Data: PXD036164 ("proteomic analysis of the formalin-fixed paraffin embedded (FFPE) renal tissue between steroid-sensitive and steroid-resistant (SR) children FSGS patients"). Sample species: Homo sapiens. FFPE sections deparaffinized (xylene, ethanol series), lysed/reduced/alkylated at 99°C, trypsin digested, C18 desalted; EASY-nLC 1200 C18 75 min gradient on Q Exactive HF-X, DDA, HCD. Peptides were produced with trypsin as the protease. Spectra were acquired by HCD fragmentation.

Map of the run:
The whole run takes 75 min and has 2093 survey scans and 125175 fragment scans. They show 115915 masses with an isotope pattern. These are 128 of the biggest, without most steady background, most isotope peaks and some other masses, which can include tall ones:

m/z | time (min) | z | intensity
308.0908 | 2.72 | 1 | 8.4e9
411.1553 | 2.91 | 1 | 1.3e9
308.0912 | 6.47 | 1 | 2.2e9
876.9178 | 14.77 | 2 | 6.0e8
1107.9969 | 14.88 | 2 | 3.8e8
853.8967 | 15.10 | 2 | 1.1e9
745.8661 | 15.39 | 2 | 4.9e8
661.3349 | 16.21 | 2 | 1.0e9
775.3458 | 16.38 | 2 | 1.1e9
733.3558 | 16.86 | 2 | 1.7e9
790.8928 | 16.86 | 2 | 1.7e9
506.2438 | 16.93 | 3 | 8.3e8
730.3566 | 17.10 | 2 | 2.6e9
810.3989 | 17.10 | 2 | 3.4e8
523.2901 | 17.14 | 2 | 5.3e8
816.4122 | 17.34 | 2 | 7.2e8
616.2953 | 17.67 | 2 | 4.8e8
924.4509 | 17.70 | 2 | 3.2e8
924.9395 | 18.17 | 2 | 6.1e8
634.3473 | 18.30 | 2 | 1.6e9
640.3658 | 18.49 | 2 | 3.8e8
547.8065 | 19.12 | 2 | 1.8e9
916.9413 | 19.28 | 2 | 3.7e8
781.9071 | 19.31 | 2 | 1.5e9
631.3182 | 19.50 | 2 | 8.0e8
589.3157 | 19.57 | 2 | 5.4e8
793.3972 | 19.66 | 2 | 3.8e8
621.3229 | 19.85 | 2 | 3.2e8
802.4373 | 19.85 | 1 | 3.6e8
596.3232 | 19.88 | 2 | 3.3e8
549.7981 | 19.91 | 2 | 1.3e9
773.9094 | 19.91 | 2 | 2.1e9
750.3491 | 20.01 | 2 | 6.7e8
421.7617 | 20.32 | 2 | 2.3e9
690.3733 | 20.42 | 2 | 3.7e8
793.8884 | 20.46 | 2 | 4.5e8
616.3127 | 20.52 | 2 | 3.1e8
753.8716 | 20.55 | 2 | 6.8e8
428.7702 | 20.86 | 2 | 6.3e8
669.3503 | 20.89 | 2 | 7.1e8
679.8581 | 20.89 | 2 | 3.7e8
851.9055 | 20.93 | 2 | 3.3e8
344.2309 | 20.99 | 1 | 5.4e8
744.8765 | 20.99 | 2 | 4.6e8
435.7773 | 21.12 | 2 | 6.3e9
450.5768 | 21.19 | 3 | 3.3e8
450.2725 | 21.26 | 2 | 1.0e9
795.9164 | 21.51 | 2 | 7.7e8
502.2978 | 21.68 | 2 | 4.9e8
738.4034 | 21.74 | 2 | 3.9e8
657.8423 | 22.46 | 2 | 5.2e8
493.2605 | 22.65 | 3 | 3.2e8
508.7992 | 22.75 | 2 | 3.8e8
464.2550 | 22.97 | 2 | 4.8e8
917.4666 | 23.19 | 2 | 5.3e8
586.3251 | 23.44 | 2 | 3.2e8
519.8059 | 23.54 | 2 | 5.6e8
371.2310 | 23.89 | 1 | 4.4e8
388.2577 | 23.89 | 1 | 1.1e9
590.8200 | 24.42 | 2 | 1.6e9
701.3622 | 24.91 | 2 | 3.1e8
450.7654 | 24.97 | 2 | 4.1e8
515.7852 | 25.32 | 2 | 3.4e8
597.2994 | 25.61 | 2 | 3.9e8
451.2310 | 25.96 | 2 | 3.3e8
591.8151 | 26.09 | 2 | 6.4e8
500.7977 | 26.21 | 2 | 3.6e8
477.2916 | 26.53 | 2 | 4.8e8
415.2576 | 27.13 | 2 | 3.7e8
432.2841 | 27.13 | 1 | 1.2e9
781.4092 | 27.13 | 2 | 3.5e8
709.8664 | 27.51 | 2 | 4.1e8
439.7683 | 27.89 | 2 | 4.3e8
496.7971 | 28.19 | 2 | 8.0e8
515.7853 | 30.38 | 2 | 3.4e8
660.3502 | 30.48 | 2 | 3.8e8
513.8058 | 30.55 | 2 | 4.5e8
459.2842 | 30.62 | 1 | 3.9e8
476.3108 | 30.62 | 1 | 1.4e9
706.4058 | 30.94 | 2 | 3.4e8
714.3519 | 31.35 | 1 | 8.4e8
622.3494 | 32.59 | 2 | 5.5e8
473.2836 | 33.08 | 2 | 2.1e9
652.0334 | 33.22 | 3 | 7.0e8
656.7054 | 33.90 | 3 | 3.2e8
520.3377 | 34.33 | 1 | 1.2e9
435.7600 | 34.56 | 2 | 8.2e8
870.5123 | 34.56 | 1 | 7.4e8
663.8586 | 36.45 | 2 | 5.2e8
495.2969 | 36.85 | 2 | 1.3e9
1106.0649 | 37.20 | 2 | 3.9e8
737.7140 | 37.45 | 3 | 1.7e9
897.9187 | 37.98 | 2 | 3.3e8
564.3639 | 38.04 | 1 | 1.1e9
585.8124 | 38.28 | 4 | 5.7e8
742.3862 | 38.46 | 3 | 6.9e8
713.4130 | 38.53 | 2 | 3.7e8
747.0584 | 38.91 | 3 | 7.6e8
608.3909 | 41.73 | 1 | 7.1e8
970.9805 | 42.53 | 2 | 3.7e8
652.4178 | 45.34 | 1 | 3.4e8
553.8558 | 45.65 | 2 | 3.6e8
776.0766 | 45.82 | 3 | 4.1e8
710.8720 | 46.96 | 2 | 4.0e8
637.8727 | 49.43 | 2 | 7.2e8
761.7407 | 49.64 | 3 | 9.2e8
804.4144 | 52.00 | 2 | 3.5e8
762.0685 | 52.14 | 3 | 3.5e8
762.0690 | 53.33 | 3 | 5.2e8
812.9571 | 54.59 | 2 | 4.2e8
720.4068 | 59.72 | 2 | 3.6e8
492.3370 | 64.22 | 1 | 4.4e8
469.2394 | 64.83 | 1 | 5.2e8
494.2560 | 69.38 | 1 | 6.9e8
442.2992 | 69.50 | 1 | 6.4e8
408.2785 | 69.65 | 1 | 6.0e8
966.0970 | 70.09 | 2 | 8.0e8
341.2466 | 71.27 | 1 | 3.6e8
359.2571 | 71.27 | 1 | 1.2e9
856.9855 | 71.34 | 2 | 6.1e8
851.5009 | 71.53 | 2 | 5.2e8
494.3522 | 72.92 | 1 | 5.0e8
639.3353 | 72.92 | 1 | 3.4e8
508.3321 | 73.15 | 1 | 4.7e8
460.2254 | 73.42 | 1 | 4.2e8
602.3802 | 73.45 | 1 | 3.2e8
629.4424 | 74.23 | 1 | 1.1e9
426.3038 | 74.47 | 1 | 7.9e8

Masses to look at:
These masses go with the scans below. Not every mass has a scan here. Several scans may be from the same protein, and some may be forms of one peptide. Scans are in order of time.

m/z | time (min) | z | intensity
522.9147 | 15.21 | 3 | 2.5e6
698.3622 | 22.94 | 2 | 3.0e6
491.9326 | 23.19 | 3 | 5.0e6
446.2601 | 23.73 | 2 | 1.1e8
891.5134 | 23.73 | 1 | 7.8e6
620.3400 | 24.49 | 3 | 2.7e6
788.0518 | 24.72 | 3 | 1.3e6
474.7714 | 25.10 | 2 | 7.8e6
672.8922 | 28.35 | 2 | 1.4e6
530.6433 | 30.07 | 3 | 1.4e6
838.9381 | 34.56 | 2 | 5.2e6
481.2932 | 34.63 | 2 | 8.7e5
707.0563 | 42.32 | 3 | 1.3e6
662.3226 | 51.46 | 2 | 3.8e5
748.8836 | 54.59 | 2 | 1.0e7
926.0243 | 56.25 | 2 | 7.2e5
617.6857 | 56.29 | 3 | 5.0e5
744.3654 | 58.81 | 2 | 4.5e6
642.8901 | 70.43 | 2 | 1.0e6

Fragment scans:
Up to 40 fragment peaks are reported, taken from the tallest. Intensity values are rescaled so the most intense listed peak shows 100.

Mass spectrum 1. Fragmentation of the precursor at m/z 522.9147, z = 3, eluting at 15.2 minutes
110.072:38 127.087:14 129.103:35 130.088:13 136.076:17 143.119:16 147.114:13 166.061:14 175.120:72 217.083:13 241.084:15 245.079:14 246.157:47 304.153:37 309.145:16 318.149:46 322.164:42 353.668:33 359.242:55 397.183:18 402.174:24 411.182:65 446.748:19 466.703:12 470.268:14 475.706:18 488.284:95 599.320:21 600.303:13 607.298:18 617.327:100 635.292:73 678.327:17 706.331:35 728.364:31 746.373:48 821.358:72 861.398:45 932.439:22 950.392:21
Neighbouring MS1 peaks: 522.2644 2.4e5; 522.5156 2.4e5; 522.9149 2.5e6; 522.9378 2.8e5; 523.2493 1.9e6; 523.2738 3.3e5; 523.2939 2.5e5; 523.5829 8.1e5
Matches: {"[+27.9949]-HRPSEADEEELAR": "very likely"}
Protein: AP-3 complex subunit delta-1 (AP3D1, O14617)
Peak assignments:
617.327: y5
488.284: y4
635.292: b5
175.120: y1
821.358: b7
411.182: b7++
359.242: y3
746.373: y6
246.157: y2
318.149: b5++
861.398: y7
322.164: b2
110.072: immonium H
304.153: b2-H2O
706.331: b6
353.668: b6++
728.364: y6-H2O
402.174: b7-H2O++
932.439: y8
950.392: b8
599.320: y5-H2O
475.706: b8++
607.298: a5
309.145: b5-H2O++
470.268: y4-H2O
245.079: DE internal
166.061: b1
600.303: y5-NH3
217.083: SE internal
466.703: b8-H2O++

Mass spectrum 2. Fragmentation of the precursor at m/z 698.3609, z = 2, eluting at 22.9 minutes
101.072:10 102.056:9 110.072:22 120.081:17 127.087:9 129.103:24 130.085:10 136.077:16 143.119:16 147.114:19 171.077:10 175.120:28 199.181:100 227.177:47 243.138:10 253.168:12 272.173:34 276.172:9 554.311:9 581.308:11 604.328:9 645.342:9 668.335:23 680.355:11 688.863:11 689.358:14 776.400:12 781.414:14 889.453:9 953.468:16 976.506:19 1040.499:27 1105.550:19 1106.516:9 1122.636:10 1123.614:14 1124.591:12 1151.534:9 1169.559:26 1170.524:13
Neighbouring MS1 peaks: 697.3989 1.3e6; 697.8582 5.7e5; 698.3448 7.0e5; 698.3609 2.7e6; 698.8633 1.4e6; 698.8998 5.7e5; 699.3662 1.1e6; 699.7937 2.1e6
Matches: {"LLESGDLSM[+15.9949]SSIK": "near certain"}
Protein: AP-3 complex subunit delta-1 (AP3D1, O14617)
Peak assignments:
199.181: a2
227.177: b2
1040.499: y10
129.103: y1-H2O
668.335: y6
1105.550: y11-CH4SO
147.114: y1
976.506: y10-CH4SO
953.468: y9
689.358: parent-H2O++
781.414: y7
130.085: y1-NH3
1151.534: y11-H2O
102.056: immonium E

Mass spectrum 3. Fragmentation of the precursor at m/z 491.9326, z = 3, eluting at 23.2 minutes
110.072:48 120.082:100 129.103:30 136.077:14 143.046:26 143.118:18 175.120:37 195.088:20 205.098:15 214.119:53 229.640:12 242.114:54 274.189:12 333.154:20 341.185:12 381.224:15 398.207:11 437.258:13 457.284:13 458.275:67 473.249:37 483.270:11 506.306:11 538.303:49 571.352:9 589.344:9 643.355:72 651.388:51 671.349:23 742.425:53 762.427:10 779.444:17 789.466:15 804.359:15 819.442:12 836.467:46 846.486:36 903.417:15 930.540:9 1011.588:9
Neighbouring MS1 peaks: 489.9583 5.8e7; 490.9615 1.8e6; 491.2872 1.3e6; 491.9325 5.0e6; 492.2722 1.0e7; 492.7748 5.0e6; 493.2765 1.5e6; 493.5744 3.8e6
Matches: {"DDNGK[+14.0157]PYVLPSVR": "toss-up", "D[+14.0157]DNGKPYVLPSVR": "long shot", "DD[+14.0157]NGKPYVLPSVR": "long shot"}
Positional isomers that this scan does not fully resolve.
Protein: Aspartate aminotransferase, mitochondrial (GOT2, P00505)
Peak assignments (top candidate):
458.275: y4
175.120: y1
671.349: y12-NH3++
804.359: b7
903.417: b8
136.077: immonium Y
229.640: y4++
274.189: y2
930.540: y8
571.352: y5

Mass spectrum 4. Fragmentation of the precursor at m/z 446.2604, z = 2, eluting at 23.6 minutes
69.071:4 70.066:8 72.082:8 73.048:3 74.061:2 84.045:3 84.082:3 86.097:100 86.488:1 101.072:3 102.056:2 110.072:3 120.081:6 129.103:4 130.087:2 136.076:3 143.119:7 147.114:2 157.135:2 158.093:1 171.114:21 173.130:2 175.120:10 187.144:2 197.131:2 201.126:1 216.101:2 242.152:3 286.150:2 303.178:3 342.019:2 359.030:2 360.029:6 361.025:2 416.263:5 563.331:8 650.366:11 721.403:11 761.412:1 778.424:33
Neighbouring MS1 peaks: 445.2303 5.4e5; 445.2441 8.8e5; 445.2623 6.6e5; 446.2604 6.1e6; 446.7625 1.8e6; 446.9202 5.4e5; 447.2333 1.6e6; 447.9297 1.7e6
Matches: {"IGASFLQR": "near certain"}
Protein: Aspartate aminotransferase, mitochondrial (GOT2, P00505)
Peak assignments:
86.097: immonium L/I
778.424: y7
171.114: b2
650.366: y5
721.403: y6
175.120: y1
563.331: y4
143.119: a2
120.081: immonium F
416.263: y3
84.045: immonium Q-NH3
303.178: y2
101.072: immonium Q
242.152: b3
286.150: y2-NH3
216.101: GAS internal
158.093: y1-NH3

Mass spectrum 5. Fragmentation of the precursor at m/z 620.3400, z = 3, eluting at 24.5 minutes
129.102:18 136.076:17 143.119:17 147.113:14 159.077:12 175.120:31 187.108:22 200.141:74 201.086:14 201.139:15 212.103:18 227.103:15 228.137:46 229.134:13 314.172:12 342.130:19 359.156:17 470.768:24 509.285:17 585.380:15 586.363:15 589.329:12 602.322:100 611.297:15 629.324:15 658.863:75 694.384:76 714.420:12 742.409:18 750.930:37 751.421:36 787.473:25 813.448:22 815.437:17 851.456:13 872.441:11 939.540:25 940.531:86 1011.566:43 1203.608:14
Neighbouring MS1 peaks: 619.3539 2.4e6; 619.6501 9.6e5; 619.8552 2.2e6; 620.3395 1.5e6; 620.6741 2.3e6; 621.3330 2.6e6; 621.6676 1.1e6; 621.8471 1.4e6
Matches: {"ASAELALGENSEVLK[+28.0313]SGR": "long shot"}
Protein: Aspartate aminotransferase, mitochondrial (GOT2, P00505), if the peptide is right
Peak assignments:
602.322: y11++
694.384: y13++
658.863: y12++
750.930: y14++
175.120: y1
212.103: b3-H2O
742.409: y14-NH3++
509.285: y9++
359.156: b4
159.077: b2
314.172: AEL internal

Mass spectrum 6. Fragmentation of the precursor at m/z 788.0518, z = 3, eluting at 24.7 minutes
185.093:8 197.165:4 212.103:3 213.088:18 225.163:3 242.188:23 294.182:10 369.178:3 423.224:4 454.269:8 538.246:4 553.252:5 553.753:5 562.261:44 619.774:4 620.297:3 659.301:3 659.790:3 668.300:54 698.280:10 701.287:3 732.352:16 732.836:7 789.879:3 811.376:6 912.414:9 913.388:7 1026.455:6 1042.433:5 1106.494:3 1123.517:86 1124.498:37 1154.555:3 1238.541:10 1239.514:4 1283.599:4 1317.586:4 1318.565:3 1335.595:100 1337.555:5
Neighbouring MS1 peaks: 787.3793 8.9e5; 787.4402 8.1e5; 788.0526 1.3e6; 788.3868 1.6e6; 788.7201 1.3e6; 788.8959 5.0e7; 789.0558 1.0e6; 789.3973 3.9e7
Matches: unassigned

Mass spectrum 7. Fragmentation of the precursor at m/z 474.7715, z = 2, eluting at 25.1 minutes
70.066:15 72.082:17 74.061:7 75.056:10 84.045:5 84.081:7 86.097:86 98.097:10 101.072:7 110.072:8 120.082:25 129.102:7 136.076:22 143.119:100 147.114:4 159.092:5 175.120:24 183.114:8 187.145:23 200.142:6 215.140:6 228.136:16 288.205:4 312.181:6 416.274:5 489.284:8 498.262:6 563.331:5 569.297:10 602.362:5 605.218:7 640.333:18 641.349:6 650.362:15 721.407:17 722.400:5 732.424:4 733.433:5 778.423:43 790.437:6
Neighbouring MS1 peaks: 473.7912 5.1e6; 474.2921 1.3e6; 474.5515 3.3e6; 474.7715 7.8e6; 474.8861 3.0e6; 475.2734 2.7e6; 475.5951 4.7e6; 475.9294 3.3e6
Relative to scan 4, this peptide measures about 57.02 Da heavier. Recurring here: scan 4's y1, y4, y5, y6 and y7. Moved by the same mass: that scan's b2 to 228.136.
Matches: {"[+57.0215]-IGASFLQR": "very likely"}
Protein: Aspartate aminotransferase, mitochondrial (GOT2, P00505)
Peak assignments:
143.119: a1
86.097: immonium L/I
778.423: y7
120.082: immonium F
175.120: y1
721.407: y6
228.136: b2
650.362: y5
101.072: immonium Q
200.142: a2
563.331: y4
84.045: immonium Q-NH3

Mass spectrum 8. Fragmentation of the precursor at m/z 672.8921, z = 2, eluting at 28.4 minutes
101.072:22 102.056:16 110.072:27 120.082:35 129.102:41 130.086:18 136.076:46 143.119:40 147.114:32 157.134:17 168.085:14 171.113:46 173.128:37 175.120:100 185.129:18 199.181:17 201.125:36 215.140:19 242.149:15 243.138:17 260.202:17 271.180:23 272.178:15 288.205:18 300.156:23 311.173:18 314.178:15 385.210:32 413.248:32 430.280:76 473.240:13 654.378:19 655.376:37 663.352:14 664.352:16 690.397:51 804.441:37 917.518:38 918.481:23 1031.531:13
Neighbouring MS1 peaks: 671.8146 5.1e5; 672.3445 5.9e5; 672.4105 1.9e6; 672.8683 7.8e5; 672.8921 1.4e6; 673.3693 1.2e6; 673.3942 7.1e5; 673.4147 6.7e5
Matches: {"VAASVLNPYVK[+27.9949]R": "very likely"}
Protein: ATP synthase peripheral stalk subunit OSCP, mitochondrial (ATP5PO, P48047)
Peak assignments:
175.120: y1
430.280: y3
690.397: y5
136.076: immonium Y
171.113: b2
143.119: a2
917.518: y7
804.441: y6
655.376: b7
413.248: y3-NH3
311.173: b4-H2O
242.149: b3
314.178: y2-NH3

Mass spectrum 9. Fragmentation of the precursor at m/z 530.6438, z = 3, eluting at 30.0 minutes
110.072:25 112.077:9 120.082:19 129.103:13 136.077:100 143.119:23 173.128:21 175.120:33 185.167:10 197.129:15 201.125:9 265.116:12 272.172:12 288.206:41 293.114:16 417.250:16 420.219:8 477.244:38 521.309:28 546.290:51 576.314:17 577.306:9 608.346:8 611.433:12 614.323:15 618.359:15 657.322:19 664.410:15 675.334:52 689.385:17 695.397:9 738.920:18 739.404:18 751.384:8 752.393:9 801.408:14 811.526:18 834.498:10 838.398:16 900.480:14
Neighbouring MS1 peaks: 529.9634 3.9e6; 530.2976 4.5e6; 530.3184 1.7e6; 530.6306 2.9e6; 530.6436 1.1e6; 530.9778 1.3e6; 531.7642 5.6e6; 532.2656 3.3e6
Matches: {"ISK[+27.9949]EQDHIIIIPR": "likely"}
Protein: Gamma-adducin (ADD3, Q9UEY8), if the peptide is right
Peak assignments:
175.120: y1
110.072: immonium H
173.128: a2
738.920: y12++
614.323: b5
611.433: y5
272.172: y2
695.397: y11++
201.125: b2
608.346: y10-H2O++

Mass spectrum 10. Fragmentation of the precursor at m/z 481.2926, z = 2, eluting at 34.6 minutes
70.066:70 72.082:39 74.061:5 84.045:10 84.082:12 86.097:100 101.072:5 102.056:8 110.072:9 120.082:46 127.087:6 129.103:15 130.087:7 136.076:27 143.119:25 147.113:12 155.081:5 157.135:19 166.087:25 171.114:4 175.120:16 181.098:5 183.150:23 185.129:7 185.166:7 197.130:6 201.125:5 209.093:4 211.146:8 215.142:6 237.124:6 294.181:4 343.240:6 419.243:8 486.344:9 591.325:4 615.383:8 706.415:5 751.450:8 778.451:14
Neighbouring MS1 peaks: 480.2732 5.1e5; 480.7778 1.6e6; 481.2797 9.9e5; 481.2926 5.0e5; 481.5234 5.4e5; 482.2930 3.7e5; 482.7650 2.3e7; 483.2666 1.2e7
Matches: {"KFAVPMLR": "long shot"}
Protein: Carbohydrate sulfotransferase 12 (CHST12, Q9NRB3), if the peptide is right
Peak assignments:
86.097: immonium L/I
70.066: immonium P
120.082: immonium F
72.082: immonium V
143.119: AV-CO internal
175.120: y1
84.082: immonium K-NH3
419.243: y3
197.130: VP internal
171.114: AV internal

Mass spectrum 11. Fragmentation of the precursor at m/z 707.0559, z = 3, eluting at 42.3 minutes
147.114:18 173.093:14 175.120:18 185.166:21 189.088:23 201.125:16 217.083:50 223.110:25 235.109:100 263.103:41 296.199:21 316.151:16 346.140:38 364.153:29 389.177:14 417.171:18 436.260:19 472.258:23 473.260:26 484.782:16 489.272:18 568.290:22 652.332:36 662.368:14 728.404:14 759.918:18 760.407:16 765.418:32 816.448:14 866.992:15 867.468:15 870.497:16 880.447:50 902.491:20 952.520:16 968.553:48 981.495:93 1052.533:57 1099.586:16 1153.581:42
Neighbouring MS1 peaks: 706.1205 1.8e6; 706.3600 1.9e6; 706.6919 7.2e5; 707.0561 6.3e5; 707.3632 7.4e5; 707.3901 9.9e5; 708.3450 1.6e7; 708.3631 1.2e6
Matches: {"SEVATLTAAGK[+14.0157]EVM[+15.9949]LVGIGDK": "long shot", "SEVATLTAAGKE[+14.0157]VM[+15.9949]LVGIGDK": "long shot"}
Positional isomers that this scan does not fully resolve.
Protein: ATP synthase F(1) complex subunit gamma, mitochondrial (ATP5F1C, P36542), if the peptide is right
Peak assignments (top candidate):
217.083: b2
189.088: a2
902.491: y18++
489.272: y5
759.918: y15++
147.114: y1
316.151: b3
866.992: y17++
816.448: y16++

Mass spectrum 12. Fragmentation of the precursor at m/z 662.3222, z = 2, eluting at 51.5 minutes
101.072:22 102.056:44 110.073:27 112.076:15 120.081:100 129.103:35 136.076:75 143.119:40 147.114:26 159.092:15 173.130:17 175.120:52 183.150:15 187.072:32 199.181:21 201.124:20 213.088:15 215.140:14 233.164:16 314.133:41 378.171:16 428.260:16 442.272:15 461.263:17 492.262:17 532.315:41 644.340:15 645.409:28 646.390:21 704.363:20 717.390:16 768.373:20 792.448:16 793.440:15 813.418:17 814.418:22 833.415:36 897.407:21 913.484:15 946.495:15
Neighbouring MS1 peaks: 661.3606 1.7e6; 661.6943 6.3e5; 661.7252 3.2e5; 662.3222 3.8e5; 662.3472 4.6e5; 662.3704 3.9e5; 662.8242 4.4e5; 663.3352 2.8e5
Matches: {"[+27.9949]-VGEIEFEGLM[+15.9949]R": "very likely"}
Protein: Gamma-adducin (ADD3, Q9UEY8)
Peak assignments:
120.081: immonium F
175.120: y1
102.056: immonium E
314.133: b3
833.415: y7-CH4SO
897.407: y7
768.373: y6
492.262: y4
428.260: y4-CH4SO

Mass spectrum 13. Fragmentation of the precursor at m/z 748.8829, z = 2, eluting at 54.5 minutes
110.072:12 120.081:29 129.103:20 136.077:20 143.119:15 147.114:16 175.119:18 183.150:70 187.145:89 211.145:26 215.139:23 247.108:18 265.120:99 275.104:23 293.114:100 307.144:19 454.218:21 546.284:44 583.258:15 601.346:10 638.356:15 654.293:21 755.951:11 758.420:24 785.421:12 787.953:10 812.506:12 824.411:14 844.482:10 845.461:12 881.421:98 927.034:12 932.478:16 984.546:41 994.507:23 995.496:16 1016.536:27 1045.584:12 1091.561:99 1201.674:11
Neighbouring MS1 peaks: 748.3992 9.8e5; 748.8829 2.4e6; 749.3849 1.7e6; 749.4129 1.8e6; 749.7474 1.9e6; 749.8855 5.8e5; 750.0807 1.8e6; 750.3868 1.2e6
Matches: {"EYLPIGGLAEFC[+57.0215]K": "near certain"}
Protein: Aspartate aminotransferase, mitochondrial (GOT2, P00505)
Peak assignments:
293.114: b2
1091.561: y10
265.120: a2
881.421: y8
183.150: LP-CO internal
546.284: y10++
120.081: immonium F
211.145: LP internal
275.104: b2-H2O
994.507: y9
654.293: y5
454.218: y3
136.077: immonium Y
129.103: y1-H2O
307.144: y2
147.114: y1
583.258: y4

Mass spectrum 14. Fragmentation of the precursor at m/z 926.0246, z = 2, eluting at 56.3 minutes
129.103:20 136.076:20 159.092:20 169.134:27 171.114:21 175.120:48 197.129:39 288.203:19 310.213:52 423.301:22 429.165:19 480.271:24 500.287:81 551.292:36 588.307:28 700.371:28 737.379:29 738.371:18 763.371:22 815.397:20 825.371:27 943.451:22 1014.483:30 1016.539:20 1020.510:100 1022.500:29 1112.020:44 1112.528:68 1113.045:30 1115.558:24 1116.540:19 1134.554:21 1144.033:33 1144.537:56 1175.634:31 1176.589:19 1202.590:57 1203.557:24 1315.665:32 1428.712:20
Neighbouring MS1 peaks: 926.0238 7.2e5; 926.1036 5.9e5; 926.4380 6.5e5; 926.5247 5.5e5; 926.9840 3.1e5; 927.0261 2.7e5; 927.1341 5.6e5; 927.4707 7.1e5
Matches: {"LLPVLLSTAQEADPEVR": "very likely"}
Protein: Importin-4 (IPO4, Q8TEX9)
Peak assignments:
500.287: y4
1202.590: y11
310.213: LPV internal
175.120: y1
1315.665: y12
1014.483: y9
1115.558: y10
423.301: b4
943.451: y8
815.397: y7

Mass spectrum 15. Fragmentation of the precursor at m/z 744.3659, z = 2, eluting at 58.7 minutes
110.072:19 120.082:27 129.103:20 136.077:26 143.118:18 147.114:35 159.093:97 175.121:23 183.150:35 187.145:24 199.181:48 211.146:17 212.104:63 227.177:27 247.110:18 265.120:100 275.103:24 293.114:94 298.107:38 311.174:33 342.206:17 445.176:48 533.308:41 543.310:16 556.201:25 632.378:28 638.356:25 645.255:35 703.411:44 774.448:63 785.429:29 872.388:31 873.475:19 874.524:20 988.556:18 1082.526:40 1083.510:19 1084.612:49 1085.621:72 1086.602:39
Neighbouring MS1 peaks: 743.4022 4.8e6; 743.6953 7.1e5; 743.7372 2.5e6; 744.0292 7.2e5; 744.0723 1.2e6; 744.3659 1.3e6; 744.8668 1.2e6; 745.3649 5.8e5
Relative to scan 13, the neutral mass is about 9.03 Da lighter. Recurring here: that scan's b2 and y1. Shifted by that mass: that scan's y2 to 298.107, y3 to 445.176, y5 to 645.255, y8 to 872.388, y10 to 1082.526.
Matches: {"EYLPIGGLAEFC[+47.9847]K": "very likely"}
Protein: Aspartate aminotransferase, mitochondrial (GOT2, P00505)
Peak assignments:
265.120: a2
293.114: b2
445.176: y3
1082.526: y10
298.107: y2
147.114: y1
645.255: y5
872.388: y8
120.082: immonium F
136.077: immonium Y
556.201: y4-H2O
275.103: b2-H2O
129.103: y1-H2O

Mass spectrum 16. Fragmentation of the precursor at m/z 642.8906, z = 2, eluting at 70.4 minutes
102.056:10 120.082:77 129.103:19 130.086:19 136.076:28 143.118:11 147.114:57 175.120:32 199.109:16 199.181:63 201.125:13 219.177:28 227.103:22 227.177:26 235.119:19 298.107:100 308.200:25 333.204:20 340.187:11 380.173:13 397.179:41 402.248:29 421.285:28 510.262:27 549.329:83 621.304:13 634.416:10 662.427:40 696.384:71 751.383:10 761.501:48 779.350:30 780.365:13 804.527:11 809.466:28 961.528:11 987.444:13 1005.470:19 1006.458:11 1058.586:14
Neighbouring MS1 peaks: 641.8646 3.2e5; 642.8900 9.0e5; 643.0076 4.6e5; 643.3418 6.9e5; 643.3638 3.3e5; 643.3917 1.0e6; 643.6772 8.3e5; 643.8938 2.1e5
Matches: {"LLPPLLQIVC[+47.9847]K": "very likely"}
Protein: Importin-4 (IPO4, Q8TEX9)
Peak assignments:
298.107: y2
199.181: a2
147.114: y1
397.179: y3
662.427: PPLLQI internal
421.285: b4
510.262: y4
227.177: b2
308.200: LPP internal
129.103: y1-H2O
130.086: y1-NH3
1058.586: y9
621.304: y5-NH3
961.528: y8

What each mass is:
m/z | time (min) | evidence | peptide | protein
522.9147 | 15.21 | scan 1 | [+27.9949]-HRPSEADEEELAR | AP3D1
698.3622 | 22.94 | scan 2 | LLESGDLSM[+15.9949]SSIK | AP3D1
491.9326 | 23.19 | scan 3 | DDNGK[+14.0157]PYVLPSVR (site uncertain) | GOT2
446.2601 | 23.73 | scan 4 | IGASFLQR | GOT2
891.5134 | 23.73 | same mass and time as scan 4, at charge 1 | IGASFLQR | GOT2
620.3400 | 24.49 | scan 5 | ASAELALGENSEVLK[+28.0313]SGR (only a guess) | GOT2, if the peptide is right
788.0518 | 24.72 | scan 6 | unknown | -
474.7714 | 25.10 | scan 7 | [+57.0215]-IGASFLQR | GOT2
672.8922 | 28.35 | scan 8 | VAASVLNPYVK[+27.9949]R | ATP5PO
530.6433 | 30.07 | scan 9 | ISK[+27.9949]EQDHIIIIPR (uncertain) | ADD3, if the peptide is right
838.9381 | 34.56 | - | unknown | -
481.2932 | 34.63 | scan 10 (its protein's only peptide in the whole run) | KFAVPMLR (only a guess) | CHST12, if the peptide is right (rests on one peptide)
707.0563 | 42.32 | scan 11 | SEVATLTAAGK[+14.0157]EVM[+15.9949]LVGIGDK (only a guess) | ATP5F1C, if the peptide is right
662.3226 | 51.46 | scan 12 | [+27.9949]-VGEIEFEGLM[+15.9949]R | ADD3
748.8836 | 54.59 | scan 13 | EYLPIGGLAEFC[+57.0215]K | GOT2
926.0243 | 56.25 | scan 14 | LLPVLLSTAQEADPEVR | IPO4
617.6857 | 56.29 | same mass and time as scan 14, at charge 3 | LLPVLLSTAQEADPEVR | IPO4
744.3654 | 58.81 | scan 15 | EYLPIGGLAEFC[+47.9847]K | GOT2
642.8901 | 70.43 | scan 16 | LLPPLLQIVC[+47.9847]K | IPO4

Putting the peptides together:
- Scans 1 and 2: 2 peptides of AP-3 complex subunit delta-1 (AP3D1, O14617). These scans cover residues 655-667 and 1061-1073 of its 1153 residues.
- Scans 3, 4, 7, 13 and 15: 3 peptides of Aspartate aminotransferase, mitochondrial (GOT2, P00505). These scans cover residues 69-81, 95-107 and 140-147 of its 430 residues. Scan 5 may belong here too.
- Scans 14 and 16: 2 peptides of Importin-4 (IPO4, Q8TEX9). These scans cover residues 391-401 and 900-916 of its 1081 residues.